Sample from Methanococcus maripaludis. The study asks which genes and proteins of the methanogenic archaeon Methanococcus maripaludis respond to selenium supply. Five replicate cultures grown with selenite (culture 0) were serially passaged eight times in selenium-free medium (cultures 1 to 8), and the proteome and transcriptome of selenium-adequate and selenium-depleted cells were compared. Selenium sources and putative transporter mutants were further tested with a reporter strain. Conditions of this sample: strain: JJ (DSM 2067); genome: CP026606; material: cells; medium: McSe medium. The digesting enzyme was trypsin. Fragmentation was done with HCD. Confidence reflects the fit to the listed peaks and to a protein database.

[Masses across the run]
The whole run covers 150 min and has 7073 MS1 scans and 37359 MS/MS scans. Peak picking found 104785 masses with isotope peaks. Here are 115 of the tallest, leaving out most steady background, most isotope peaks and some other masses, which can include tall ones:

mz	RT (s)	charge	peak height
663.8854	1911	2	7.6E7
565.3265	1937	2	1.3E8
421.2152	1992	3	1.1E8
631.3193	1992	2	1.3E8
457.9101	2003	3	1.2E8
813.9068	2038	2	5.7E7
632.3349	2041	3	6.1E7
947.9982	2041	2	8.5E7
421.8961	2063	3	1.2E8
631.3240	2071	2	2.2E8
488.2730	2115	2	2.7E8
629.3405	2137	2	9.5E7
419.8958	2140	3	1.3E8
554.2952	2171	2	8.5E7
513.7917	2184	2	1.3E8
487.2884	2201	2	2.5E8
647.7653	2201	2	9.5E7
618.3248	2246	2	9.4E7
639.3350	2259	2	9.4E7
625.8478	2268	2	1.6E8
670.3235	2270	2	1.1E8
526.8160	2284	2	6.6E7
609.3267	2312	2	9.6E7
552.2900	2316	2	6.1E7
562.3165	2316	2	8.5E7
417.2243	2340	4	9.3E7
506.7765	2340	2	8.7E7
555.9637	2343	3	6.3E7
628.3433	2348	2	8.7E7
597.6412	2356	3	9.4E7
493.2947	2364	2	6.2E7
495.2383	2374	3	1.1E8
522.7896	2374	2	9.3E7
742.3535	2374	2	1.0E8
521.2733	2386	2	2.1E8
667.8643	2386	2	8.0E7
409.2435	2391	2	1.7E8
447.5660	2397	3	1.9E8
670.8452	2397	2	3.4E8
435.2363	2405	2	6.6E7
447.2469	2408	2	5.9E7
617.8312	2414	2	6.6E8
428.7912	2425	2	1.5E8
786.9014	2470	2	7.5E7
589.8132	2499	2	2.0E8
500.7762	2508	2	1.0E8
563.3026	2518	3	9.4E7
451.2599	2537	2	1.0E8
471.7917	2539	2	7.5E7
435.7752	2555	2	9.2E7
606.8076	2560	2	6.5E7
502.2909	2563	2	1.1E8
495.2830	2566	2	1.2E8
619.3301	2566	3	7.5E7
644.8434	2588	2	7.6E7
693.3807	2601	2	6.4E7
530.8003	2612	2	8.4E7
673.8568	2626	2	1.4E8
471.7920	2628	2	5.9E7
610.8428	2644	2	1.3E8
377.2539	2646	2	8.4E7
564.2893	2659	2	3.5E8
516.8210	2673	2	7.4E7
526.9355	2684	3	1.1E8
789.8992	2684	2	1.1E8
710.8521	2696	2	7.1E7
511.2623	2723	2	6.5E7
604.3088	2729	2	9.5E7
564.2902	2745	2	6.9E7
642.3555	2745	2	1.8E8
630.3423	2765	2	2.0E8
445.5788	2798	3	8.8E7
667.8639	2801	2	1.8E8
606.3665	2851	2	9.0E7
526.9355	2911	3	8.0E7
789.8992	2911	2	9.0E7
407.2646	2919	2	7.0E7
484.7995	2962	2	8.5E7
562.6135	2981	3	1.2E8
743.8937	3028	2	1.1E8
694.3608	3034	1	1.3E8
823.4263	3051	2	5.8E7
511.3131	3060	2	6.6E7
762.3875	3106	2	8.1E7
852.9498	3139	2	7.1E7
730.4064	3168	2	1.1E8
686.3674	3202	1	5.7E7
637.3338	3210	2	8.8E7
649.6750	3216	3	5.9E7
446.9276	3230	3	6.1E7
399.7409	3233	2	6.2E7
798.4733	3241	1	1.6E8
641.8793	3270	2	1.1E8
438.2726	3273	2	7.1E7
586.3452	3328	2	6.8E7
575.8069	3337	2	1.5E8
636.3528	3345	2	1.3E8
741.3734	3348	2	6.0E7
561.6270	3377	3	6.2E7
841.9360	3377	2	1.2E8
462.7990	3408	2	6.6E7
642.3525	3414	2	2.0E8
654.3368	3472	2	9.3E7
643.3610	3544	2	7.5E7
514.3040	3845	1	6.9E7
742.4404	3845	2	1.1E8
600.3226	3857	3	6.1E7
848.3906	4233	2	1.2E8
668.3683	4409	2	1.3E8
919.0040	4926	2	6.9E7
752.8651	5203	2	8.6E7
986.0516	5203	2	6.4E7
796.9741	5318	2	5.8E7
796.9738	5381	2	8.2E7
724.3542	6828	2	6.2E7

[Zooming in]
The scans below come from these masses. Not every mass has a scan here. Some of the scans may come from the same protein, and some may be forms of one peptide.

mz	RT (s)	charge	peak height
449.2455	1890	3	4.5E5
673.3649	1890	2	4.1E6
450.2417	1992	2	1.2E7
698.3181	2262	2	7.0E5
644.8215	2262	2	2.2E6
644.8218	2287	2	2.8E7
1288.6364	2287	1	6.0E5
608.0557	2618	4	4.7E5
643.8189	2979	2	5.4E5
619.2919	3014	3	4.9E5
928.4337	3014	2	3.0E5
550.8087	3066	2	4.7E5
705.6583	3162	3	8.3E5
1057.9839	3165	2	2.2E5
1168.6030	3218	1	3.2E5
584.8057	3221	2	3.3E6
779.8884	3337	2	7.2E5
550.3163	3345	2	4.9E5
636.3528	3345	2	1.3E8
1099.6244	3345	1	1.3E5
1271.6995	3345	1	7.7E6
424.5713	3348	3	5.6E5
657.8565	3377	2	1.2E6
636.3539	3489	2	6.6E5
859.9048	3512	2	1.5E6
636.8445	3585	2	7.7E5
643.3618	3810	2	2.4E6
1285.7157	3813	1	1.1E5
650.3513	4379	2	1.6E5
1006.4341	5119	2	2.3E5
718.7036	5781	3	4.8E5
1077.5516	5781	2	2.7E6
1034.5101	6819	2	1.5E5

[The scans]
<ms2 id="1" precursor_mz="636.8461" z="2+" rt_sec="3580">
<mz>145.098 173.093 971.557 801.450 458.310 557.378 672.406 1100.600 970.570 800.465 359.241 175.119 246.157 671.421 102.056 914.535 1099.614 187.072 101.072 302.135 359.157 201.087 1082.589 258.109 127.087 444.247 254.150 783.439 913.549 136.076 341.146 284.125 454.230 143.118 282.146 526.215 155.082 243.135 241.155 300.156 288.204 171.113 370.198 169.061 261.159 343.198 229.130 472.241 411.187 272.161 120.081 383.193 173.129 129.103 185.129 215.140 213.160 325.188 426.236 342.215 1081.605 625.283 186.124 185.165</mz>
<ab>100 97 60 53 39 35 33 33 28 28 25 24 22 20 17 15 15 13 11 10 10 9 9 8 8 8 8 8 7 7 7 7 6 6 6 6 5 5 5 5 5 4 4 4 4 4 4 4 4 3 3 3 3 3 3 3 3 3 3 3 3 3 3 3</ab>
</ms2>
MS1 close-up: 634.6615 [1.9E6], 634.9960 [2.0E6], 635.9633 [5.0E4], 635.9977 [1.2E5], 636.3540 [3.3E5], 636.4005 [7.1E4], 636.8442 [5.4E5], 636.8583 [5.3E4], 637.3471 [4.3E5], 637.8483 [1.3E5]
Top hit: TAEGLEN[Deamidated]VVIAR - high, 98%
From: CoB--CoM heterodisulfide reductase iron-sulfur subunit A (hdrA, A0A2L1C897)
Annotated peaks: 145.098 = a2; 173.093 = b2; 971.557 = y9; 801.450 = y7; 458.310 = y4; 557.378 = y5; 672.406 = y6; 1100.600 = y10; 359.241 = y3; 175.119 = y1; 246.157 = y2; 102.056 = E immonium; 914.535 = y8; 187.072 = int EG; 302.135 = b3; 359.157 = b4; 201.087 = int AE; 1082.589 = y10-H2O; 258.109 = int AEG; 444.247 = a5; 783.439 = y7-H2O; 341.146 = b4-H2O; 284.125 = b3-H2O; 454.230 = b5-H2O; 143.118 = int GL-CO; 282.146 = int EGL-H2O; 155.082 = b2-H2O; 243.135 = int LE; 300.156 = int EGL; 171.113 = int GL; 169.061 = int EG-H2O; 229.130 = y2-NH3; 472.241 = b5; 185.129 = int IA; 215.140 = int LE-CO; 213.160 = int VI; 342.215 = y3-NH3; 185.165 = int VI-CO

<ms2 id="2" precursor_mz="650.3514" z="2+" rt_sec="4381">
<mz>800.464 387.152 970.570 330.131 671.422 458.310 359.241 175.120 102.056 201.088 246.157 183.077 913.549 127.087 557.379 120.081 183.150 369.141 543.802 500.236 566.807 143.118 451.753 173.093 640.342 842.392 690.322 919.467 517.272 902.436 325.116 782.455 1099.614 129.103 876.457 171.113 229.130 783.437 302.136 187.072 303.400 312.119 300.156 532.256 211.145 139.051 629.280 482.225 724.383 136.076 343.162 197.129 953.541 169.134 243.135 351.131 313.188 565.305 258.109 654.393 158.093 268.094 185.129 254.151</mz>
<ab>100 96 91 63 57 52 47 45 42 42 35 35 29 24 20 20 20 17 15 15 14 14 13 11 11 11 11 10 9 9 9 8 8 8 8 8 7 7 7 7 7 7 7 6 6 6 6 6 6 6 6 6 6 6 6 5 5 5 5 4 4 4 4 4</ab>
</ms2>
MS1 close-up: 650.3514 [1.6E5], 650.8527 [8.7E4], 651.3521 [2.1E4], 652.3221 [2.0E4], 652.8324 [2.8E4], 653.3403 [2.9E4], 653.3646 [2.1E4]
Against scan 1, this peptide measures about 27.01 Da heavier. Shared peaks include that scan's y1, y2, y3, y4 and y5.
Top hit: [Formyl]-TAEGLENVVIAR - medium, 80%; alternatively T[Formyl]AEGLENVVIAR - very low, 10%
Too few site-determining ions to place the modification firmly.
From: CoB--CoM heterodisulfide reductase iron-sulfur subunit A (hdrA, A0A2L1C897)
Annotated peaks (first sequence): 800.464 = y7; 387.152 = b4; 970.570 = y9; 330.131 = b3; 671.422 = y6; 458.310 = y4; 359.241 = y3; 175.120 = y1; 102.056 = a1; 201.088 = b2; 246.157 = y2; 183.077 = b2-H2O; 913.549 = y8; 557.379 = y5; 369.141 = b4-H2O; 500.236 = b5; 143.118 = int GL-CO; 173.093 = a2; 842.392 = b8; 782.455 = y7-H2O; 1099.614 = y10; 171.113 = int GL; 229.130 = y2-NH3; 783.437 = y7-NH3; 302.136 = a3; 187.072 = int EG; 312.119 = b3-H2O; 300.156 = int EGL; 629.280 = b6; 482.225 = b5-H2O; 343.162 = int ENV; 953.541 = y9-NH3; 243.135 = int LE; 313.188 = int NVV; 258.109 = int AEG; 654.393 = y6-NH3; 158.093 = y1-NH3; 185.129 = int IA

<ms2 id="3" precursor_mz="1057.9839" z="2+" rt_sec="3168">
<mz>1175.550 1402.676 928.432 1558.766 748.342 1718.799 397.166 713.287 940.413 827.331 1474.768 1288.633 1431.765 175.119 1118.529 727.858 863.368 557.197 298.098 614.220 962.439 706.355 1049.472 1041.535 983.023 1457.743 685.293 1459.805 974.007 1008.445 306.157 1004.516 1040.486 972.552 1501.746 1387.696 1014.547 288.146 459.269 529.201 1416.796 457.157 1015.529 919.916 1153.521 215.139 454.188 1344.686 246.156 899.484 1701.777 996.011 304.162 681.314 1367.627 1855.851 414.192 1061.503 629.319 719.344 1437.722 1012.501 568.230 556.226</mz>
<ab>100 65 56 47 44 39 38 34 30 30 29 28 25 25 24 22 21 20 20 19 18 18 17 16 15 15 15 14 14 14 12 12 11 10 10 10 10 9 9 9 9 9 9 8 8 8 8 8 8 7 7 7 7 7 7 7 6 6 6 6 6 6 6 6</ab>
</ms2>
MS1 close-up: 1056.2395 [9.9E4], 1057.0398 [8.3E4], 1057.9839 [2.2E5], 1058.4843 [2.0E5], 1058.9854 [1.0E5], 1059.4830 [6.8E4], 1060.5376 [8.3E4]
Top hit: VC[Carbamidomethyl]HC[Carbamidomethyl]GVNIGGVVDC[Carbamidomethyl]ENVAR - high, 99%
From: CoB--CoM heterodisulfide reductase iron-sulfur subunit A (hdrA, A0A2L1C897)
Annotated peaks: 1175.550 = y11; 1402.676 = y13; 928.432 = y17^2; 1558.766 = y15; 748.342 = y6; 1718.799 = y16; 397.166 = b3; 713.287 = b6; 940.413 = b8; 827.331 = b7; 1288.633 = y12; 175.119 = y1; 1118.529 = y10; 863.368 = y7; 557.197 = b4; 298.098 = int C[Carbamidomethyl]H; 614.220 = b5; 962.439 = y8; 1049.472 = parent-NH3^2; 685.293 = a6; 1008.445 = y18^2; 1501.746 = y14; 459.269 = y4; 529.201 = a4; 919.916 = y17-NH3^2; 1153.521 = b11; 454.188 = int HC[Carbamidomethyl]GV; 246.156 = y2; 1701.777 = y16-NH3; 1367.627 = b13; 1855.851 = y17; 1061.503 = y9

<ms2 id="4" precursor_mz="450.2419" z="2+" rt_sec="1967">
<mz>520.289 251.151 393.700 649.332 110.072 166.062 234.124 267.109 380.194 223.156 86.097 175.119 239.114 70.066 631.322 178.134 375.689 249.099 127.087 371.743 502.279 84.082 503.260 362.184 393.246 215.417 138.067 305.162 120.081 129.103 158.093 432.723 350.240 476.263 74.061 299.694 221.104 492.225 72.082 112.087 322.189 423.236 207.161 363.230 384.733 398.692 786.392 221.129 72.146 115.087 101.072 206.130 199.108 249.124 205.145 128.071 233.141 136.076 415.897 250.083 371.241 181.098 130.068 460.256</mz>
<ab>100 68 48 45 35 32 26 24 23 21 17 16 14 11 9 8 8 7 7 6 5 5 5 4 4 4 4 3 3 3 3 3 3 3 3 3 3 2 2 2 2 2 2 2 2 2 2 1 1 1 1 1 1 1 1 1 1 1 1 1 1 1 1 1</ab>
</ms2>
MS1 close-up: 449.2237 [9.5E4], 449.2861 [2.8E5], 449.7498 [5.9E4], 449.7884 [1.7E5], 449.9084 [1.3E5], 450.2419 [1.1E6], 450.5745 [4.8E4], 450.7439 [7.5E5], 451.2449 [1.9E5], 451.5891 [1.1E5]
Top hit: IHEPTFR - low, 50%; alternatively LHEPTFR - low, 50%
The I/L forms fit the peaks equally well.
From: CoB--CoM heterodisulfide reductase iron-sulfur subunit A (hdrA, A0A2L1C897)
Annotated peaks (first sequence): 520.289 = y4; 251.151 = b2; 393.700 = y6^2; 649.332 = y5; 110.072 = H immonium; 267.109 = int HE; 380.194 = b3; 223.156 = a2; 86.097 = L/I immonium; 175.119 = y1; 239.114 = int HE-CO; 70.066 = P immonium; 631.322 = y5-H2O; 249.099 = int HE-H2O; 502.279 = y4-H2O; 503.260 = y4-NH3; 362.184 = b3-H2O; 305.162 = y2-NH3; 120.081 = F immonium; 158.093 = y1-NH3; 74.061 = T immonium; 112.087 = R-NH3 immonium; 322.189 = y2; 423.236 = y3; 786.392 = y6; 221.129 = int TF-CO; 199.108 = int PT; 249.124 = int TF; 233.141 = b2-H2O; 181.098 = int PT-H2O

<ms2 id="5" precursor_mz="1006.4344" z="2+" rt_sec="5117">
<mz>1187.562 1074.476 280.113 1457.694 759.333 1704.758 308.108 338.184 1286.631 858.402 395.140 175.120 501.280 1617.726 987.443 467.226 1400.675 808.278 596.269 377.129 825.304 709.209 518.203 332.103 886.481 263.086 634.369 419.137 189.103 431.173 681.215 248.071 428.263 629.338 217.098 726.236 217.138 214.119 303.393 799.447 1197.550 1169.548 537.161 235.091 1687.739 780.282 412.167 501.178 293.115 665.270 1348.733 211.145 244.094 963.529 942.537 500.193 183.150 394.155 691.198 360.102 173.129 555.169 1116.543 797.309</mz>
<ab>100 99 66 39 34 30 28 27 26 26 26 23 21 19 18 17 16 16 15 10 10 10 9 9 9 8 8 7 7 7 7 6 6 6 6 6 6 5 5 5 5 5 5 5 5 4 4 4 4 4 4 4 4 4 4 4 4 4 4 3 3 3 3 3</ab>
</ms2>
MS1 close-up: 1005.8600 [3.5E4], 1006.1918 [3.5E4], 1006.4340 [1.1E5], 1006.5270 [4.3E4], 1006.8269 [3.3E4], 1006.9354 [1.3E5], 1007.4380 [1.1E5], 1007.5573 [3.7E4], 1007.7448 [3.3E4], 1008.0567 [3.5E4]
Top hit: C[Carbamidomethyl]FSC[Carbamidomethyl]GNVISEVYEEYR - high, 99%
From: DNA-directed RNA polymerase subunit Rpo10 (rpo10, Q6LXM4)
Annotated peaks: 1187.562 = y9; 1074.476 = y8; 280.113 = a2; 1457.694 = y12; 759.333 = y5; 1704.758 = y14; 308.108 = b2; 338.184 = y2; 1286.631 = y10; 858.402 = y6; 395.140 = b3; 175.120 = y1; 1617.726 = y13; 987.443 = y7; 467.226 = y3; 1400.675 = y11; 808.278 = b7-NH3; 596.269 = y4; 377.129 = b3-H2O; 825.304 = b7; 709.209 = b6-NH3; 332.103 = int C[Carbamidomethyl]GN; 419.137 = int SC[Carbamidomethyl]GN; 431.173 = int C[Carbamidomethyl]GNV; 248.071 = int SC[Carbamidomethyl]; 726.236 = b6; 214.119 = int NV; 1169.548 = y9-H2O; 537.161 = b4-H2O; 1687.739 = y14-NH3; 293.115 = int YE; 555.169 = b4; 797.309 = a7

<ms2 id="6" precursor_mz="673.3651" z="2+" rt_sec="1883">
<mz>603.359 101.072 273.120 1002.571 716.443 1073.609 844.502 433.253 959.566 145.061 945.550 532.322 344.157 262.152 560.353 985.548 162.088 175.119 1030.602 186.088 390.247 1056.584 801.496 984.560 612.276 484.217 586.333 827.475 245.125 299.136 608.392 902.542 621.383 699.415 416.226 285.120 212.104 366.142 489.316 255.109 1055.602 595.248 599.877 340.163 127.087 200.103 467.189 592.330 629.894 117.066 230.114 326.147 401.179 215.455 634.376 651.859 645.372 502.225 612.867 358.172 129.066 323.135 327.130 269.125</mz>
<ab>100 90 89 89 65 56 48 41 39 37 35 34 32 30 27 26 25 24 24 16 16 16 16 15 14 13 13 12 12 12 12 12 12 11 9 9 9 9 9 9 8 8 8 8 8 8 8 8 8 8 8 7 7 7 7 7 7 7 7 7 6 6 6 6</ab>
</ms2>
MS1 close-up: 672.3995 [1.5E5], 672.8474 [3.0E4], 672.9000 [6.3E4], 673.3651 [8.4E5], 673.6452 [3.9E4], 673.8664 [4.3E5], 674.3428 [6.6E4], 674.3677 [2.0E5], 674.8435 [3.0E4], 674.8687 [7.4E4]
Top hit: SGQAGTQIAVK[Carbamyl]SR - fairly high, 90%
From: Digeranylgeranylglycerophospholipid reductase (MMP0388, Q6M083) (or a close relative)
Annotated peaks: 603.359 = y5; 101.072 = Q immonium; 273.120 = b3; 1002.571 = y9; 716.443 = y6; 1073.609 = y10; 844.502 = y7; 433.253 = y3; 145.061 = b2; 945.550 = y8; 532.322 = y4; 344.157 = b4; 262.152 = y2; 985.548 = y9-NH3; 175.119 = y1; 186.088 = int GQ; 1056.584 = y10-NH3; 984.560 = y9-H2O; 612.276 = b7-H2O; 484.217 = b6-H2O; 586.333 = y5-NH3; 827.475 = y7-NH3; 245.125 = a3; 699.415 = y6-NH3; 416.226 = y3-NH3; 212.104 = int TQ-H2O; 255.109 = b3-H2O; 1055.602 = y10-H2O; 200.103 = int QA; 592.330 = y11-H2O^2; 117.066 = a2; 230.114 = int TQ; 326.147 = b4-H2O; 401.179 = b5; 502.225 = b6; 358.172 = int QAGT; 129.066 = int AG; 327.130 = b4-NH3

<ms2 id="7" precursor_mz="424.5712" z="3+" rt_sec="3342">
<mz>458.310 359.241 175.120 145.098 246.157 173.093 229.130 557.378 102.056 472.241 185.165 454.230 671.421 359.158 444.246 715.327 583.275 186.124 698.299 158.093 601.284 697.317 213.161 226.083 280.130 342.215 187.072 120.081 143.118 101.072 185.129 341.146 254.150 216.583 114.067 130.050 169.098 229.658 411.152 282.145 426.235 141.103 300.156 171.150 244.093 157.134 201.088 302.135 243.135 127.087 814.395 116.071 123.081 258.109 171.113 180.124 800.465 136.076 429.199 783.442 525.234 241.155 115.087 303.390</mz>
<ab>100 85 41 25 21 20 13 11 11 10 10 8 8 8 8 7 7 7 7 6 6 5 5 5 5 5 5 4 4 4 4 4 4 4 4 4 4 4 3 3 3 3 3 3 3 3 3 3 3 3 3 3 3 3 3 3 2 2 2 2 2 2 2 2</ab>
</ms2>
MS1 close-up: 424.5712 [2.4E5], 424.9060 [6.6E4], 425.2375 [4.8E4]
Relative to scan 1, the neutral mass is about 0.99 Da lighter. Recurring here: scan 1's b3, b4, b5, y1, y2, y3, y4 and y5. Shifted by that mass: that scan's y6 to 671.421, y7 to 800.465.
Top hit: TAEGLENVVIAR - high, 99%
From: CoB--CoM heterodisulfide reductase iron-sulfur subunit A (hdrA, A0A2L1C897)
Annotated peaks: 458.310 = y4; 359.241 = y3; 175.120 = y1; 145.098 = a2; 246.157 = y2; 173.093 = b2; 229.130 = y2-NH3; 557.378 = y5; 102.056 = E immonium; 472.241 = b5; 185.165 = int VI-CO; 454.230 = b5-H2O; 671.421 = y6; 359.158 = b4; 444.246 = a5; 715.327 = b7; 583.275 = b6-H2O; 698.299 = b7-NH3; 158.093 = y1-NH3; 601.284 = b6; 697.317 = b7-H2O; 213.161 = int VI; 226.083 = int EN-H2O; 342.215 = y3-NH3; 187.072 = int EG; 143.118 = int GL-CO; 185.129 = int IA; 341.146 = b4-H2O; 229.658 = y4^2; 282.145 = int EGL-H2O; 300.156 = int EGL; 244.093 = int EN; 157.134 = int IA-CO; 201.088 = int AE; 302.135 = b3; 243.135 = int LE; 814.395 = b8; 258.109 = int AEG; 171.113 = int GL; 180.124 = y3^2; 800.465 = y7; 429.199 = int EGLE; 783.442 = y7-NH3

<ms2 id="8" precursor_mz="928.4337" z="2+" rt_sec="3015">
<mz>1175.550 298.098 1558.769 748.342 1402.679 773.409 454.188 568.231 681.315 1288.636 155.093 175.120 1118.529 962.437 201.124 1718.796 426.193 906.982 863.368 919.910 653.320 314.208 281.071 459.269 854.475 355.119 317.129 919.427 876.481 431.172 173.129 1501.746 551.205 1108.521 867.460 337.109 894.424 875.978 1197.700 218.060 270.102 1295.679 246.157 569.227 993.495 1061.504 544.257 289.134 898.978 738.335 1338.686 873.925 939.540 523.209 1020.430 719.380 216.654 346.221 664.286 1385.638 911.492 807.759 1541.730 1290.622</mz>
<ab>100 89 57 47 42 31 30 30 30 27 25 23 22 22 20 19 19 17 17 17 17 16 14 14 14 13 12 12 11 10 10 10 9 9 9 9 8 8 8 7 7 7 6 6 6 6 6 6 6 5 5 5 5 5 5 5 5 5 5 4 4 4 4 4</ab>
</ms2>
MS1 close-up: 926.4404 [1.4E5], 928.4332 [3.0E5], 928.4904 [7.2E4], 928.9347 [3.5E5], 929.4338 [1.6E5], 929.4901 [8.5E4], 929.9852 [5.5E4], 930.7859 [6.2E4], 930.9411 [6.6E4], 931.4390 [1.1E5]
Against scan 3, this peptide measures about 259.10 Da lighter. The peaks in common include that scan's y9, y10, y11, y12, y13, y14, y15 and y16. Shifted by that mass: scan 3's b4 to 298.098 (b2 here), b5 to 355.119 (b3 here), b6 to 454.188 (b4 here), b7 to 568.231 (b5 here), b8 to 681.315 (b6 here).
Top hit: HC[Carbamidomethyl]GVNIGGVVDC[Carbamidomethyl]ENVAR - high, 99%
From: CoB--CoM heterodisulfide reductase iron-sulfur subunit A (hdrA, A0A2L1C897)
Annotated peaks: 1175.550 = y11; 298.098 = b2; 1558.769 = y15; 748.342 = y6; 1402.679 = y13; 454.188 = b4; 568.231 = b5; 681.315 = b6; 1288.636 = y12; 175.120 = y1; 1118.529 = y10; 962.437 = y8; 1718.796 = y16; 426.193 = a4; 863.368 = y7; 653.320 = a6; 459.269 = y4; 355.119 = b3; 317.129 = int C[Carbamidomethyl]GV; 919.427 = parent-H2O^2; 431.172 = int C[Carbamidomethyl]GVN; 1501.746 = y14; 551.205 = b5-NH3; 1108.521 = b11; 337.109 = b3-H2O; 894.424 = b9; 218.060 = int C[Carbamidomethyl]G; 270.102 = a2; 246.157 = y2; 993.495 = b10; 1061.504 = y9; 738.335 = b7; 664.286 = b6-NH3; 1541.730 = y15-NH3

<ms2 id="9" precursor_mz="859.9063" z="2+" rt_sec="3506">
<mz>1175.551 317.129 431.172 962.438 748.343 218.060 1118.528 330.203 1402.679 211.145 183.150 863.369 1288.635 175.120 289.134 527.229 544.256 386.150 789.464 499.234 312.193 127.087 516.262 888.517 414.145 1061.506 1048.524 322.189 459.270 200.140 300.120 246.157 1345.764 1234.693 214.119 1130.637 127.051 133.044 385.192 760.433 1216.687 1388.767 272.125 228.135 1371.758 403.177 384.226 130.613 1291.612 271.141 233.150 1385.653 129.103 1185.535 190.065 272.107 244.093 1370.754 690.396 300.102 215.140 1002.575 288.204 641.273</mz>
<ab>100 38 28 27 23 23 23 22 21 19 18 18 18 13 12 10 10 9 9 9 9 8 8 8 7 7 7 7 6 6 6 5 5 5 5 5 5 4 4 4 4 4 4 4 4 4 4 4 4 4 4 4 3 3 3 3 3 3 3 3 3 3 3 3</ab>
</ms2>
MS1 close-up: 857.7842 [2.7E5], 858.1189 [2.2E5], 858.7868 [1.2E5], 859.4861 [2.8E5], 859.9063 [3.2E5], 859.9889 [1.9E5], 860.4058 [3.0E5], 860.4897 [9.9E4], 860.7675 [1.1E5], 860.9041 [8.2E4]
Against scan 8, this peptide measures about 137.05 Da lighter. Shared peaks include scan 8's y6, y7, y8, y9, y10, y11, y12 and y13. Shifted by that mass: scan 8's b3 to 218.060 (b2 here), b4 to 317.129 (b3 here), b5 to 431.172 (b4 here), b6 to 544.256 (b5 here).
Top hit: C[Carbamidomethyl]GVNIGGVVDC[Carbamidomethyl]ENVAR - high, 99%
From: CoB--CoM heterodisulfide reductase iron-sulfur subunit A (hdrA, A0A2L1C897)
Annotated peaks: 1175.551 = y11; 317.129 = b3; 431.172 = b4; 962.438 = y8; 748.343 = y6; 218.060 = b2; 1118.528 = y10; 1402.679 = y13; 863.369 = y7; 1288.635 = y12; 175.120 = y1; 289.134 = a3; 527.229 = b5-NH3; 544.256 = b5; 516.262 = a5; 414.145 = b4-NH3; 1061.506 = y9; 459.270 = y4; 200.140 = int NI-CO; 246.157 = y2; 214.119 = int VN; 133.044 = a1; 228.135 = int NI; 403.177 = a4; 384.226 = int GVNI; 271.141 = int GVN; 1385.653 = y13-NH3; 190.065 = a2; 244.093 = int EN; 641.273 = b7-NH3

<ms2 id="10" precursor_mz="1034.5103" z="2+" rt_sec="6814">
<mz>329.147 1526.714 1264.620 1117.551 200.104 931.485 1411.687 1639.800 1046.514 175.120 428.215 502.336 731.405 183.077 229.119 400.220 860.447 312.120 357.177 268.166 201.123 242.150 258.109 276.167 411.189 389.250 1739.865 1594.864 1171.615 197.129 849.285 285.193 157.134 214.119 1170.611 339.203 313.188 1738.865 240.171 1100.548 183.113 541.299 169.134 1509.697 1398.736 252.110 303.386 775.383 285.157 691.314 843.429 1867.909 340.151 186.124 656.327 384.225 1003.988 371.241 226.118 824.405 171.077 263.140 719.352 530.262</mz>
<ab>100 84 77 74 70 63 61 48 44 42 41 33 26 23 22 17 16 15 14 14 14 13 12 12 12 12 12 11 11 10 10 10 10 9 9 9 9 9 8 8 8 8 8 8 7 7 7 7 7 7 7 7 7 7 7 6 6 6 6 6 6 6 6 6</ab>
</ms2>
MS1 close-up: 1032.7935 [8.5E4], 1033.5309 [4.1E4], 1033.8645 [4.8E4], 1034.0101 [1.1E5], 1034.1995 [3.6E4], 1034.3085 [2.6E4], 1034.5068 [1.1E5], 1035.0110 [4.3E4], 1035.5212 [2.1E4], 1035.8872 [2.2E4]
Top hit: AQEVIDFFADAENDLLTR at M+1 - high, 99%
From: Corrinoid ABC transporter substrate-binding protein (HNP94_000552, A0A2L1CCU7)
Annotated peaks: 329.147 = b3; 1526.714 = y13; 1264.620 = y11; 1117.551 = y10; 200.104 = b2; 931.485 = y8; 1411.687 = y12; 1639.800 = y14; 1046.514 = y9; 175.120 = y1; 428.215 = b4; 502.336 = y4; 731.405 = y6; 183.077 = b2-NH3; 229.119 = int EV; 400.220 = a4; 860.447 = y7; 312.120 = b3-NH3; 357.177 = int QEV; 201.123 = int EV-CO; 258.109 = int QE; 276.167 = y2; 411.189 = b4-NH3; 389.250 = y3; 1739.865 = y15 iso1; 1738.865 = y15; 541.299 = b5; 1509.697 = y13-NH3; 843.429 = y7-NH3; 1867.909 = y16; 656.327 = b6; 371.241 = y3-H2O

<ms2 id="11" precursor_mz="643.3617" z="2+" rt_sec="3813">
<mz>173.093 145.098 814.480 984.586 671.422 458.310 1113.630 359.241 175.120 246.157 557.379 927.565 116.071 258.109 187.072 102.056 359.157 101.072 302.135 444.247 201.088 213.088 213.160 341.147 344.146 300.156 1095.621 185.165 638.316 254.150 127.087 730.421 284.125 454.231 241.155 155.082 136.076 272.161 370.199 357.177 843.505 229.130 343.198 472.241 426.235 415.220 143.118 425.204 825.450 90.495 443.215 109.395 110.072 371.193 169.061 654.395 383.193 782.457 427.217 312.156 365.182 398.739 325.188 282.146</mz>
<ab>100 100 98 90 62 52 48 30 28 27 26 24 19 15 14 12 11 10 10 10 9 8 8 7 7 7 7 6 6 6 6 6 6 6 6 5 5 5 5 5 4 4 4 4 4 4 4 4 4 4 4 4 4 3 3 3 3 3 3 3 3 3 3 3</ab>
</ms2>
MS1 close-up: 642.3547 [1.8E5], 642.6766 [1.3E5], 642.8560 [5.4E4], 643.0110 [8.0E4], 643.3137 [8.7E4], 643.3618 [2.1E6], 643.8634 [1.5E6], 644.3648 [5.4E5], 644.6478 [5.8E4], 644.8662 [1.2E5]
Against scan 7, this peptide measures about 14.02 Da heavier. The peaks in common include that scan's b4, b5, y1, y2, y3, y4, y5 and y6. Moved by the same mass: scan 7's y7 to 814.480.
Top hit: TAEGLE[Methyl]NVVIAR - fairly high, 90%
From: CoB--CoM heterodisulfide reductase iron-sulfur subunit A (hdrA, A0A2L1C897)
Annotated peaks: 173.093 = b2; 145.098 = a2; 814.480 = y7; 984.586 = y9; 671.422 = y6; 458.310 = y4; 1113.630 = y10; 359.241 = y3; 175.120 = y1; 246.157 = y2; 557.379 = y5; 927.565 = y8; 258.109 = int E[Methyl]N; 187.072 = int EG; 102.056 = E immonium; 359.157 = b4; 302.135 = b3; 444.247 = a5; 201.088 = int AE; 213.160 = int VI; 341.147 = b4-H2O; 300.156 = int EGL; 1095.621 = y10-H2O; 185.165 = int VI-CO; 284.125 = b3-H2O; 454.231 = b5-H2O; 155.082 = b2-H2O; 357.177 = int E[Methyl]NV; 229.130 = y2-NH3; 472.241 = b5; 443.215 = int EGLE[Methyl]; 371.193 = int LE[Methyl]N; 169.061 = int EG-H2O; 654.395 = y6-NH3; 398.739 = y7-H2O^2; 282.146 = int EGL-H2O

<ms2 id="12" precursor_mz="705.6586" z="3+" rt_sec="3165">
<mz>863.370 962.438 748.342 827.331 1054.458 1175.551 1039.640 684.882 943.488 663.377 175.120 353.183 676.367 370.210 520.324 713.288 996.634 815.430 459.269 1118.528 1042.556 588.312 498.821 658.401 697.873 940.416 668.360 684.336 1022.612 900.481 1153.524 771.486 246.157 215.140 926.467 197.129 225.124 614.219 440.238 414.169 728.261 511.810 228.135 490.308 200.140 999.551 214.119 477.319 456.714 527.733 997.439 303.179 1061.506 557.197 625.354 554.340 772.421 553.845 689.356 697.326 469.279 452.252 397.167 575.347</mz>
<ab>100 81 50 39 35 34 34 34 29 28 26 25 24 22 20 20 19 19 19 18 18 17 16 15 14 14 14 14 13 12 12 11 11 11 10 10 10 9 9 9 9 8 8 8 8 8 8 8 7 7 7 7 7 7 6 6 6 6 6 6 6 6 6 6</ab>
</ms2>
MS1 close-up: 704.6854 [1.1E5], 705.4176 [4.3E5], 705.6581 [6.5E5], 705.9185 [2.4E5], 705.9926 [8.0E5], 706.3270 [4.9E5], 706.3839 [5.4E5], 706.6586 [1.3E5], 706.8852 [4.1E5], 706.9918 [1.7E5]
Same neutral mass as scan 3, at another charge and at about the same time. Recurring here: that scan's y2, y4, y6, y7, y8, y9, y10 and y11.
Top hit: VC[Carbamidomethyl]HC[Carbamidomethyl]GVNIGGVVDC[Carbamidomethyl]ENVAR - high, 99%
From: CoB--CoM heterodisulfide reductase iron-sulfur subunit A (hdrA, A0A2L1C897)
Annotated peaks: 863.370 = y7; 962.438 = y8; 748.342 = y6; 827.331 = b7; 1054.458 = b10; 1175.551 = y11; 175.120 = y1; 713.288 = b6; 459.269 = y4; 1118.528 = y10; 588.312 = y5; 940.416 = b8; 1153.524 = b11; 246.157 = y2; 614.219 = b5; 414.169 = b7^2; 228.135 = int NI; 200.140 = int NI-CO; 214.119 = int VN; 527.733 = b10^2; 997.439 = b9; 1061.506 = y9; 557.197 = b4; 397.167 = b3

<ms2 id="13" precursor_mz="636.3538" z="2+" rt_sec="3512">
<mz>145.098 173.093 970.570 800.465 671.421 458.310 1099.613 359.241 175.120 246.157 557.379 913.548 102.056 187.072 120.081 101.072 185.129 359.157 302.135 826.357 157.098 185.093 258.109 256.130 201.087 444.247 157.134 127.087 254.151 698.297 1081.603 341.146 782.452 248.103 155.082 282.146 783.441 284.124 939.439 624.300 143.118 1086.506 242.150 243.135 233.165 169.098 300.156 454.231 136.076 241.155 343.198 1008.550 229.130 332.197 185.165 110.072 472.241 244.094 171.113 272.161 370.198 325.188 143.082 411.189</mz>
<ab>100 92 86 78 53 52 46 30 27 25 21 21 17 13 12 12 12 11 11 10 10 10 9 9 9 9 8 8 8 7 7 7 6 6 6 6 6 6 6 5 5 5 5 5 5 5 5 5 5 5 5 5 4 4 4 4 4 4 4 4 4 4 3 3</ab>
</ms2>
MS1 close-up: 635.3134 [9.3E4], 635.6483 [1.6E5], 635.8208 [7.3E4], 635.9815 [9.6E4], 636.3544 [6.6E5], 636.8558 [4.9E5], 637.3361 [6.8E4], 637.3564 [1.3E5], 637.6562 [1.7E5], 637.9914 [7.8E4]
Same neutral mass as scan 7, at another charge, but 3 min later. Recurring here: scan 7's b5, y1, y2, y3, y4, y5, y6 and y7.
Top hit: TAEGLENVVIAR - high, 99%
From: CoB--CoM heterodisulfide reductase iron-sulfur subunit A (hdrA, A0A2L1C897)
Annotated peaks: 145.098 = a2; 173.093 = b2; 970.570 = y9; 800.465 = y7; 671.421 = y6; 458.310 = y4; 1099.613 = y10; 359.241 = y3; 175.120 = y1; 246.157 = y2; 557.379 = y5; 913.548 = y8; 102.056 = E immonium; 187.072 = int EG; 185.129 = int IA; 359.157 = b4; 302.135 = b3; 258.109 = int AEG; 201.087 = int AE; 444.247 = a5; 157.134 = int IA-CO; 698.297 = b7-NH3; 1081.603 = y10-H2O; 341.146 = b4-H2O; 782.452 = y7-H2O; 155.082 = b2-H2O; 282.146 = int EGL-H2O; 783.441 = y7-NH3; 284.124 = b3-H2O; 143.118 = int GL-CO; 243.135 = int LE; 300.156 = int EGL; 454.231 = b5-H2O; 229.130 = y2-NH3; 472.241 = b5; 244.094 = int EN; 171.113 = int GL

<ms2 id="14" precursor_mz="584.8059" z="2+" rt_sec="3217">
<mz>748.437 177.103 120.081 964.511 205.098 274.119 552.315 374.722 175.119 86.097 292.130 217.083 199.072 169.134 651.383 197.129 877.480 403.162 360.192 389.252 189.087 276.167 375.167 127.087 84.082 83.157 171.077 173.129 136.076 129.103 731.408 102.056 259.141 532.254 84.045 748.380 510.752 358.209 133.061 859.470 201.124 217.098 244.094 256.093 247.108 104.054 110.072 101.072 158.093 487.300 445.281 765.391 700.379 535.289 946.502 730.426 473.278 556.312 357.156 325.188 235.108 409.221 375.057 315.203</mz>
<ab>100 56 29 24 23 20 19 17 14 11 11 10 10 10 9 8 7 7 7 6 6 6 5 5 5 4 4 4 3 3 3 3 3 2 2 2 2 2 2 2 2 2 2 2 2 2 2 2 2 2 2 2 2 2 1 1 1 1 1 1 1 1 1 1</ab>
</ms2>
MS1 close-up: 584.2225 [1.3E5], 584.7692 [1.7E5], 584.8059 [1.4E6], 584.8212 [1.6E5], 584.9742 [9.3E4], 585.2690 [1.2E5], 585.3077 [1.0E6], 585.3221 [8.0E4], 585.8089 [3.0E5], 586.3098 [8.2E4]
Top hit: GFSEPVYITR - high, 99%
From: Uncharacterized protein (HNP87_001794, A0A7J9NJY9)
Annotated peaks: 748.437 = y6; 177.103 = a2; 120.081 = F immonium; 964.511 = y8; 205.098 = b2; 274.119 = b3-H2O; 552.315 = y4; 374.722 = y6^2; 175.119 = y1; 86.097 = L/I immonium; 292.130 = b3; 217.083 = int SE; 199.072 = int SE-H2O; 169.134 = int PV-CO; 651.383 = y5; 197.129 = int PV; 877.480 = y7; 403.162 = b4-H2O; 360.192 = int PVY; 389.252 = y3; 189.087 = int SE-CO; 276.167 = y2; 136.076 = Y immonium; 731.408 = y6-NH3; 102.056 = E immonium; 259.141 = y2-NH3; 84.045 = E-H2O immonium; 859.470 = y7-H2O; 217.098 = int FS-H2O; 158.093 = y1-NH3; 535.289 = y4-NH3; 946.502 = y8-H2O; 730.426 = y6-H2O; 473.278 = int PVYI; 235.108 = int FS

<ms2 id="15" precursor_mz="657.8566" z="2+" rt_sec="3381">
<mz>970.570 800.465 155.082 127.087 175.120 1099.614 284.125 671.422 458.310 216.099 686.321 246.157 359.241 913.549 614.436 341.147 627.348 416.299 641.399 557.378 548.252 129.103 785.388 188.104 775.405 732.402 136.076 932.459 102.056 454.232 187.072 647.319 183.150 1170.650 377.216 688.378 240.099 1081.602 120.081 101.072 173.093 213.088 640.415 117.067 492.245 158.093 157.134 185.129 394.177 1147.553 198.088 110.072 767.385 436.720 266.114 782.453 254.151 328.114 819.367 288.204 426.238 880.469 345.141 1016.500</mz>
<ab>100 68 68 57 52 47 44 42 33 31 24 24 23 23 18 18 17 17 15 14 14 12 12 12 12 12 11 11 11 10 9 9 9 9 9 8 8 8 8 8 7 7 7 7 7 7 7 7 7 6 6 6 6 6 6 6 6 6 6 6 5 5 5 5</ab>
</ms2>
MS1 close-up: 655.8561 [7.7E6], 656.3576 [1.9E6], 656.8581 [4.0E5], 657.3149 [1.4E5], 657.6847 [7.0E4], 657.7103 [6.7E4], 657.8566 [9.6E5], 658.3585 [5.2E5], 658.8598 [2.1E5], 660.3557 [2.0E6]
Relative to scan 13, the neutral mass is about 43.01 Da heavier. Shared peaks include that scan's y3, y4, y5, y6, y7, y8, y9 and y10. Moved by the same mass: scan 13's b2 to 216.099, b3 to 345.141.
Top hit: [Carbamyl]-TAEGLENVVIAR - medium, 75%; alternatively something unlisted - very low, 25%
From: CoB--CoM heterodisulfide reductase iron-sulfur subunit A (hdrA, A0A2L1C897), if the peptide is right
Annotated peaks: 970.570 = y9; 800.465 = y7; 175.120 = y1; 1099.614 = y10; 671.422 = y6; 458.310 = y4; 216.099 = b2; 246.157 = y2; 359.241 = y3; 913.549 = y8; 557.378 = y5; 188.104 = a2; 102.056 = E immonium; 187.072 = int EG; 1170.650 = y11; 1081.602 = y10-H2O; 117.067 = a1; 158.093 = y1-NH3; 157.134 = int IA-CO; 185.129 = int IA; 198.088 = b2-H2O; 782.453 = y7-H2O; 345.141 = b3

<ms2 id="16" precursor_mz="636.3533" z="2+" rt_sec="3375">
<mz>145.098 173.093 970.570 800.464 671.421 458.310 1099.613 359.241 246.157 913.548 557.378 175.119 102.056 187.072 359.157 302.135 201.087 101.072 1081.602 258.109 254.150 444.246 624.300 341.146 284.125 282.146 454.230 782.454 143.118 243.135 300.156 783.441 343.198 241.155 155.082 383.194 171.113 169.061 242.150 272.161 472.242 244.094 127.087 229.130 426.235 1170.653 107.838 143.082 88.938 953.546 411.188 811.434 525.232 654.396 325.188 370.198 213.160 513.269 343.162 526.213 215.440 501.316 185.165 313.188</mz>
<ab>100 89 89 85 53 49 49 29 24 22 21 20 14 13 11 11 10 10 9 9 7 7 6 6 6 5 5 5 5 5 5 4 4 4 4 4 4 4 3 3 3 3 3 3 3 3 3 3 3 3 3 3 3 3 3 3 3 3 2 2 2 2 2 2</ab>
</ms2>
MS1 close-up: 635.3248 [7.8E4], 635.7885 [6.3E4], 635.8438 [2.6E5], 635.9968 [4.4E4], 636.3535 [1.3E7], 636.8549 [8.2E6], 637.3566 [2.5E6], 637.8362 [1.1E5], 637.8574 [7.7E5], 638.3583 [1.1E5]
Same neutral mass as scan 7, at another charge. The peaks in common include scan 7's b5, y1, y2, y3, y4, y5, y6 and y7.
Top hit: TAEGLENVVIAR - high, 99%
From: CoB--CoM heterodisulfide reductase iron-sulfur subunit A (hdrA, A0A2L1C897)
Annotated peaks: 145.098 = a2; 173.093 = b2; 970.570 = y9; 800.464 = y7; 671.421 = y6; 458.310 = y4; 1099.613 = y10; 359.241 = y3; 246.157 = y2; 913.548 = y8; 557.378 = y5; 175.119 = y1; 102.056 = E immonium; 187.072 = int EG; 359.157 = b4; 302.135 = b3; 201.087 = int AE; 1081.602 = y10-H2O; 258.109 = int AEG; 444.246 = a5; 341.146 = b4-H2O; 284.125 = b3-H2O; 282.146 = int EGL-H2O; 454.230 = b5-H2O; 782.454 = y7-H2O; 143.118 = int GL-CO; 243.135 = int LE; 300.156 = int EGL; 783.441 = y7-NH3; 155.082 = b2-H2O; 171.113 = int GL; 169.061 = int EG-H2O; 472.242 = b5; 244.094 = int EN; 229.130 = y2-NH3; 1170.653 = y11; 953.546 = y9-NH3; 654.396 = y6-NH3; 213.160 = int VI; 343.162 = int ENV; 185.165 = int VI-CO; 313.188 = int NVV

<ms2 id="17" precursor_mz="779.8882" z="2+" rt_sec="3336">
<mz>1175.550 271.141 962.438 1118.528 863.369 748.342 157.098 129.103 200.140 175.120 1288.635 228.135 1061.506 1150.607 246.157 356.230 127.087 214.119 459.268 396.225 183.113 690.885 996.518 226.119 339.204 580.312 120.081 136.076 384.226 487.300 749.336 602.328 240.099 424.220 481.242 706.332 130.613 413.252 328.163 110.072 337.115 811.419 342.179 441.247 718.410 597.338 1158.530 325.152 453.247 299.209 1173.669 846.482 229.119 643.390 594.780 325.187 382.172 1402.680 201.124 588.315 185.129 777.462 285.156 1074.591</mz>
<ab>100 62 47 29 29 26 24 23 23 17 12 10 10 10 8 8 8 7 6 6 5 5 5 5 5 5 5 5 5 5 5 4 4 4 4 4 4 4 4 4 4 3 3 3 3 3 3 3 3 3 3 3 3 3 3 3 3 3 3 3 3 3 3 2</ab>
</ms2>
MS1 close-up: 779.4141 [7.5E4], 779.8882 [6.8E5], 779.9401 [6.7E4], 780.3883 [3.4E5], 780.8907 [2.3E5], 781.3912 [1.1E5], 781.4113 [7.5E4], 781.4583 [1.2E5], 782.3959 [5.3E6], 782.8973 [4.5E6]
Compared with scan 9, this peptide measures about 160.04 Da lighter. Recurring here: that scan's y6, y7, y8, y9, y10, y11, y12 and y13. Moved by the same mass: that scan's b3 to 157.098 (b2 here), b4 to 271.141 (b3 here), b5 to 384.226 (b4 here).
Top hit: GVNIGGVVDC[Carbamidomethyl]ENVAR - high, 99%
From: CoB--CoM heterodisulfide reductase iron-sulfur subunit A (hdrA, A0A2L1C897)
Annotated peaks: 1175.550 = y11; 271.141 = b3; 962.438 = y8; 1118.528 = y10; 863.369 = y7; 748.342 = y6; 157.098 = b2; 129.103 = a2; 200.140 = int NI-CO; 175.120 = y1; 1288.635 = y12; 228.135 = int NI; 1061.506 = y9; 246.157 = y2; 356.230 = a4; 214.119 = int VN; 459.268 = y4; 580.312 = b7-NH3; 384.226 = b4; 424.220 = b5-NH3; 481.242 = b6-NH3; 413.252 = a5; 342.179 = int NIGG; 441.247 = b5; 597.338 = b7; 1158.530 = y11-NH3; 1402.680 = y13; 588.315 = y5; 285.156 = int NIG

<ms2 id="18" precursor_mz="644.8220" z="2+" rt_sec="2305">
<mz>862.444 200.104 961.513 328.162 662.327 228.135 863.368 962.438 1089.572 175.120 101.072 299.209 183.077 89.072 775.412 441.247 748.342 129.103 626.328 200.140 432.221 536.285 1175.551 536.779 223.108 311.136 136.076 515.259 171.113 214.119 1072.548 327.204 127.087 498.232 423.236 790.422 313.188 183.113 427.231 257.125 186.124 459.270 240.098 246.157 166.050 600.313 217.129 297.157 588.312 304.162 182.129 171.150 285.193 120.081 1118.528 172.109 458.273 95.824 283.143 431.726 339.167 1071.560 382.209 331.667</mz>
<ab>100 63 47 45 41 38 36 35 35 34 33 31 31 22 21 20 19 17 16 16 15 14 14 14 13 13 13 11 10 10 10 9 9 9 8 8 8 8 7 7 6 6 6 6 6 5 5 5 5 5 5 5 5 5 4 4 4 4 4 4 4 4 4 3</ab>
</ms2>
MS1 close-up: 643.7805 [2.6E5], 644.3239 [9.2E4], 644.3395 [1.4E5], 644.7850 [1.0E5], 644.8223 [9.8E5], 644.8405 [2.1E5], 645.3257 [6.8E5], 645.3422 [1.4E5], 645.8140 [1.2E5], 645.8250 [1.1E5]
Relative to scan 17, the neutral mass is about 270.13 Da lighter. Shared peaks include scan 17's y2, y4, y5, y6, y7, y8, y10 and y11. Shifted by that mass: that scan's b5 to 171.113 (b2 here), b7 to 327.204 (b4 here).
Top hit: IGGVVDC[Carbamidomethyl]ENVAR - high, 99%
From: CoB--CoM heterodisulfide reductase iron-sulfur subunit A (hdrA, A0A2L1C897)
Annotated peaks: 228.135 = b3; 863.368 = y7; 962.438 = y8; 175.120 = y1; 299.209 = a4; 748.342 = y6; 200.140 = a3; 1175.551 = y11; 171.113 = b2; 214.119 = int GGV; 327.204 = b4; 313.188 = int GGVV; 459.270 = y4; 246.157 = y2; 588.312 = y5; 1118.528 = y10

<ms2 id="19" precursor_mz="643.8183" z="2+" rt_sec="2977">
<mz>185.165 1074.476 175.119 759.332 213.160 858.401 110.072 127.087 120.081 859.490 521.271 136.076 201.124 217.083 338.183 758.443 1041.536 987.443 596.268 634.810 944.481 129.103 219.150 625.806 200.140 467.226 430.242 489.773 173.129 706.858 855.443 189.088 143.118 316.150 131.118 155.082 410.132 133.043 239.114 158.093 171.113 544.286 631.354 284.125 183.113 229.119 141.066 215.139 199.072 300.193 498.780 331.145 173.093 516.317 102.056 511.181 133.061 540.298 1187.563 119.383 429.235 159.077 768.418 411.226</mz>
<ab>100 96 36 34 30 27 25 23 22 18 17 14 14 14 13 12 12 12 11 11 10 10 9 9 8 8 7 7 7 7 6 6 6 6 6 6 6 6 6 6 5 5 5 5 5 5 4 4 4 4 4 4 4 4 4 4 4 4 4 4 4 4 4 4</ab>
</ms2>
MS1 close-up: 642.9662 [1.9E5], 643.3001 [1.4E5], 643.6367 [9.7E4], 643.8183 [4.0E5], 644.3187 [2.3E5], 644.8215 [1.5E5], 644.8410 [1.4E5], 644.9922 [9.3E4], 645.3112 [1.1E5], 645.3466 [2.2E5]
Against scan 5, this peptide measures about 725.23 Da lighter. Shared peaks include scan 5's y2, y3, y4, y5, y6, y7, y8 and y9.
Top hit: VISEVYEEYR - high, 99%
From: DNA-directed RNA polymerase subunit Rpo10 (rpo10, Q6LXM4)
Annotated peaks: 185.165 = a2; 1074.476 = y8; 175.119 = y1; 759.332 = y5; 213.160 = b2; 858.401 = y6; 136.076 = Y immonium; 201.124 = int IS; 217.083 = int SE; 338.183 = y2; 987.443 = y7; 596.268 = y4; 634.810 = parent-H2O^2; 467.226 = y3; 173.129 = int IS-CO; 189.088 = int SE-CO; 316.150 = int SEV; 158.093 = y1-NH3; 183.113 = int IS-H2O; 229.119 = int EV; 199.072 = int SE-H2O; 300.193 = b3; 102.056 = E immonium; 1187.563 = y9; 429.235 = b4; 411.226 = b4-H2O

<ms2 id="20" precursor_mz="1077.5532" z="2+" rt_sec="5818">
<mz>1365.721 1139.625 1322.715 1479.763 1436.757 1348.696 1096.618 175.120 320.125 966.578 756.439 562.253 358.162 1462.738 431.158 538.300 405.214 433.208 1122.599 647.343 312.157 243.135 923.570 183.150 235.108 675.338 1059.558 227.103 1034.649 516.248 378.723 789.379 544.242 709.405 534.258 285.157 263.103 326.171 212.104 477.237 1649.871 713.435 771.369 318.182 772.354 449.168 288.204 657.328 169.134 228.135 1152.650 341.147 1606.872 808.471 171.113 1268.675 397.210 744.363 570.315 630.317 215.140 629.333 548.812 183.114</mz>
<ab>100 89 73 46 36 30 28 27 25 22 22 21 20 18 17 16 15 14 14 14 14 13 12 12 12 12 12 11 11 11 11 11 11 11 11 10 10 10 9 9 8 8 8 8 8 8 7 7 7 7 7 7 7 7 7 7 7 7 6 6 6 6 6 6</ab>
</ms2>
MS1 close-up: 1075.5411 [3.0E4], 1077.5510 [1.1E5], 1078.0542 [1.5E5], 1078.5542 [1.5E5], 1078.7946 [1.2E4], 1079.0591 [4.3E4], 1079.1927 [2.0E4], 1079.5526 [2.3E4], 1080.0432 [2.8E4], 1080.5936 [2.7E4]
Top hit: LEDFGINPD[Carbamidomethyl]PSFVKSYIR - fairly high, 90%
From: Digeranylgeranylglycerophospholipid reductase (MMP0388, Q6M083)
Annotated peaks: 1365.721 = y11; 1479.763 = y12; 1348.696 = y11-NH3; 1096.618 = y9; 175.120 = y1; 320.125 = int DFG; 562.253 = b5; 358.162 = b3; 1462.738 = y12-NH3; 538.300 = y4; 433.208 = int DFGI; 647.343 = a6; 243.135 = b2; 675.338 = b6; 789.379 = b7; 544.242 = b5-H2O; 534.258 = a5; 285.157 = int GIN; 1649.871 = y14; 771.369 = b7-H2O; 318.182 = int FGI; 772.354 = b7-NH3; 449.168 = int EDFG; 288.204 = y2; 657.328 = b6-H2O; 1268.675 = y10; 215.140 = a2; 548.812 = y9^2

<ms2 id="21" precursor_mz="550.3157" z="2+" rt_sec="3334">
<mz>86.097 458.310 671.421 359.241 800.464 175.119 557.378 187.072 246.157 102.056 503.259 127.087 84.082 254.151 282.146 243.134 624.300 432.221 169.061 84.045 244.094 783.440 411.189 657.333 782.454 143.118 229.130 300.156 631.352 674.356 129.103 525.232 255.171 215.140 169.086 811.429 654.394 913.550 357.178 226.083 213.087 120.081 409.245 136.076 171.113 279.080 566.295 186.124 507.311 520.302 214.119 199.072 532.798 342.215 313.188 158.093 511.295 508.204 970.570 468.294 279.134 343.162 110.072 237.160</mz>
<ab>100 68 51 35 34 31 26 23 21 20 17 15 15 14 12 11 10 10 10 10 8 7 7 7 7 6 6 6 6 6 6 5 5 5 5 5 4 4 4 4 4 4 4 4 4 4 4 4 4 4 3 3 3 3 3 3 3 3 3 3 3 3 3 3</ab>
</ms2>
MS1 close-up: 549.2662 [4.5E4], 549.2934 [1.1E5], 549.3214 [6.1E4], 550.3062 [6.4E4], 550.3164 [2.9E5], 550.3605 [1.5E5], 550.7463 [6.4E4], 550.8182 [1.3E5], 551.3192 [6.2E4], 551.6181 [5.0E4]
Compared with scan 7, this peptide measures about 172.07 Da lighter. Shared peaks include scan 7's y1, y2, y3, y4, y5, y6 and y7.
Top hit: EGLENVVIAR - fairly high, 90%
From: CoB--CoM heterodisulfide reductase iron-sulfur subunit A (hdrA, A0A2L1C897)
Annotated peaks: 86.097 = L/I immonium; 458.310 = y4; 671.421 = y6; 359.241 = y3; 800.464 = y7; 175.119 = y1; 557.378 = y5; 187.072 = b2; 246.157 = y2; 102.056 = a1; 282.146 = b3-H2O; 243.134 = int LE; 624.300 = b6-H2O; 169.061 = b2-H2O; 84.045 = E-H2O immonium; 244.094 = int EN; 783.440 = y7-NH3; 411.189 = b4-H2O; 782.454 = y7-H2O; 143.118 = int GL-CO; 229.130 = y2-NH3; 300.156 = b3; 525.232 = b5-H2O; 215.140 = int LE-CO; 654.394 = y6-NH3; 913.550 = y8; 357.178 = int LEN; 226.083 = int EN-H2O; 171.113 = int GL; 186.124 = int NV-CO; 214.119 = int NV; 342.215 = y3-NH3; 313.188 = int NVV; 158.093 = y1-NH3; 970.570 = y9; 343.162 = int ENV

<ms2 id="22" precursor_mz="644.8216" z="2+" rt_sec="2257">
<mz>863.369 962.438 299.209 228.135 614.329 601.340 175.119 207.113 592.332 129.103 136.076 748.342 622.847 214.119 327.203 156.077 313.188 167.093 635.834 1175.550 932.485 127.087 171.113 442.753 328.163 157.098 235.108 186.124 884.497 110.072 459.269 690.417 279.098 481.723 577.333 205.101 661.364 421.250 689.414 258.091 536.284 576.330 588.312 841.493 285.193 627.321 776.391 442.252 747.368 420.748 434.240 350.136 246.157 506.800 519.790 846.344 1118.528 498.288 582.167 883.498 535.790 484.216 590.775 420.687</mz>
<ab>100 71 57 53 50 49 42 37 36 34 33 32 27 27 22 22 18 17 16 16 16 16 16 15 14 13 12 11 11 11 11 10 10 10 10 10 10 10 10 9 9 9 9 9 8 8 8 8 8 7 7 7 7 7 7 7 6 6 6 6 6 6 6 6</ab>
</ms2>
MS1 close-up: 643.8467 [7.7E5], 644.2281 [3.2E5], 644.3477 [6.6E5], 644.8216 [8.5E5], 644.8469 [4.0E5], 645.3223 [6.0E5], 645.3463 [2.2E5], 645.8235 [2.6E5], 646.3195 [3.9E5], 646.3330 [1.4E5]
The same precursor as scan 18. Recurring here: that scan's y2, y4, y5, y6, y7, y8, y10 and y11.
Top hit: IGGVVDC[Carbamidomethyl]ENVAR - high, 99%
From: CoB--CoM heterodisulfide reductase iron-sulfur subunit A (hdrA, A0A2L1C897)
Annotated peaks: 863.369 = y7; 962.438 = y8; 299.209 = a4; 228.135 = b3; 175.119 = y1; 748.342 = y6; 214.119 = int GGV; 327.203 = b4; 313.188 = int GGVV; 1175.550 = y11; 171.113 = b2; 459.269 = y4; 481.723 = y8^2; 588.312 = y5; 246.157 = y2; 846.344 = y7-NH3; 1118.528 = y10

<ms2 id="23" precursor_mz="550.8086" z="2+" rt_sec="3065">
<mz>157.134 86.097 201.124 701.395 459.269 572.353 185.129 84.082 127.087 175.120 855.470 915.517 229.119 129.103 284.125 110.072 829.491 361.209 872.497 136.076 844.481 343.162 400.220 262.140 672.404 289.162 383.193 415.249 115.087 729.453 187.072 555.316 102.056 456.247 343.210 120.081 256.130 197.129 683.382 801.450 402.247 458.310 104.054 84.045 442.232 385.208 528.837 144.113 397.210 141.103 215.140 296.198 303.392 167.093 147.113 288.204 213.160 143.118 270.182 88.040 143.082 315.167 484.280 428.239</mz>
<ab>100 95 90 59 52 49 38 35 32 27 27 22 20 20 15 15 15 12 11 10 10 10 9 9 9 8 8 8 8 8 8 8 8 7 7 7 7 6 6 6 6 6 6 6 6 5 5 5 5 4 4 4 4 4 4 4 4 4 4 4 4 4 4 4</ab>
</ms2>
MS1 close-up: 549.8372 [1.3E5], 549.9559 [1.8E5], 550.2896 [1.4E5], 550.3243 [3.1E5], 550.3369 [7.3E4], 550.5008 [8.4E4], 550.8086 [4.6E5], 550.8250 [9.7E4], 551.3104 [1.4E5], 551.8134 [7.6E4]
Top hit: DIK[Carbamyl]ELGLNR - fairly high, 90%
From: CoB--CoM heterodisulfide reductase iron-sulfur subunit A (hdrA, A0A2L1C897)
Annotated peaks: 86.097 = L/I immonium; 201.124 = a2; 701.395 = y6; 459.269 = y4; 572.353 = y5; 175.120 = y1; 855.470 = y7-NH3; 229.119 = b2; 872.497 = y7; 400.220 = b3; 289.162 = y2; 383.193 = b3-NH3; 102.056 = E immonium; 256.130 = b4-H2O^2; 683.382 = y6-H2O; 402.247 = y3; 84.045 = E-H2O immonium; 88.040 = a1; 428.239 = y7-NH3^2

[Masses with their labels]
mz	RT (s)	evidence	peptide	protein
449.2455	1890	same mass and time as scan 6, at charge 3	SGQAGTQIAVK[Carbamyl]SR	MMP0388 (or a close relative)
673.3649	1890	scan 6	SGQAGTQIAVK[Carbamyl]SR	MMP0388 (or a close relative)
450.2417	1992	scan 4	IHEPTFR (I or L uncertain)	hdrA
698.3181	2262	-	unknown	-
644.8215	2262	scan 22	IGGVVDC[Carbamidomethyl]ENVAR	hdrA
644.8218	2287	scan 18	IGGVVDC[Carbamidomethyl]ENVAR	hdrA
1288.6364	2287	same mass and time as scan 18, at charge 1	IGGVVDC[Carbamidomethyl]ENVAR	hdrA
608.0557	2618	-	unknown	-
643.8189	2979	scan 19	VISEVYEEYR	rpo10
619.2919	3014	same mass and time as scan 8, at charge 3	HC[Carbamidomethyl]GVNIGGVVDC[Carbamidomethyl]ENVAR	hdrA
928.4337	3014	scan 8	HC[Carbamidomethyl]GVNIGGVVDC[Carbamidomethyl]ENVAR	hdrA
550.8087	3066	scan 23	DIK[Carbamyl]ELGLNR	hdrA
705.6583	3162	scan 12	VC[Carbamidomethyl]HC[Carbamidomethyl]GVNIGGVVDC[Carbamidomethyl]ENVAR	hdrA
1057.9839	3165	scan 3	VC[Carbamidomethyl]HC[Carbamidomethyl]GVNIGGVVDC[Carbamidomethyl]ENVAR	hdrA
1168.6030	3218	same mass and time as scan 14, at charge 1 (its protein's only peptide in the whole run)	GFSEPVYITR	Uncharacterized protein (A0A7J9NJY9) (rests on one peptide)
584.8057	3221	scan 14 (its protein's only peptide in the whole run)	GFSEPVYITR	Uncharacterized protein (A0A7J9NJY9) (rests on one peptide)
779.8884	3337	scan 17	GVNIGGVVDC[Carbamidomethyl]ENVAR	hdrA
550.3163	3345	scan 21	EGLENVVIAR	hdrA
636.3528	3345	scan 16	TAEGLENVVIAR	hdrA
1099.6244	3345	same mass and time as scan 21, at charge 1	EGLENVVIAR	hdrA
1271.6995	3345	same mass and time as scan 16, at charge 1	TAEGLENVVIAR	hdrA
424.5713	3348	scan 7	TAEGLENVVIAR	hdrA
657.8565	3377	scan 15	[Carbamyl]-TAEGLENVVIAR (uncertain)	hdrA, if the peptide is right
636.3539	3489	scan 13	TAEGLENVVIAR	hdrA
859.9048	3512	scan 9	C[Carbamidomethyl]GVNIGGVVDC[Carbamidomethyl]ENVAR	hdrA
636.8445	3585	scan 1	TAEGLEN[Deamidated]VVIAR	hdrA
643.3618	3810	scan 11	TAEGLE[Methyl]NVVIAR	hdrA
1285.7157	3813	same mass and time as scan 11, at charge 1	TAEGLE[Methyl]NVVIAR	hdrA
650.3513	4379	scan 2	[Formyl]-TAEGLENVVIAR (site uncertain)	hdrA
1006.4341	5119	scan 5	C[Carbamidomethyl]FSC[Carbamidomethyl]GNVISEVYEEYR	rpo10
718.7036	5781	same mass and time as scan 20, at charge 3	LEDFGINPD[Carbamidomethyl]PSFVKSYIR	MMP0388
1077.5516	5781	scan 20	LEDFGINPD[Carbamidomethyl]PSFVKSYIR	MMP0388
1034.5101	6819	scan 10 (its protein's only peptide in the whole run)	AQEVIDFFADAENDLLTR at M+1	Corrinoid ABC transporter substrate-binding protein (A0A2L1CCU7) (rests on one peptide)

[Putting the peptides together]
- Scans 1, 2, 3, 4, 7, 8, 9, 11, 12, 13, 16, 17, 18, 21, 22 and 23: 9 peptides of CoB--CoM heterodisulfide reductase iron-sulfur subunit A (hdrA, A0A2L1C897). These scans cover residues 10-40, 57-65 and 75-81 of its 654 residues. Scan 15 may belong here too.
- Scans 5 and 19: 2 peptides of DNA-directed RNA polymerase subunit Rpo10 (rpo10, Q6LXM4). These scans cover residues 7-22 of its 68 residues.
- Scans 6 and 20: 2 peptides of Digeranylgeranylglycerophospholipid reductase (MMP0388, Q6M083). These scans cover residues 55-72 and 109-121 of its 390 residues. 1 of the peptides could also come from a close relative.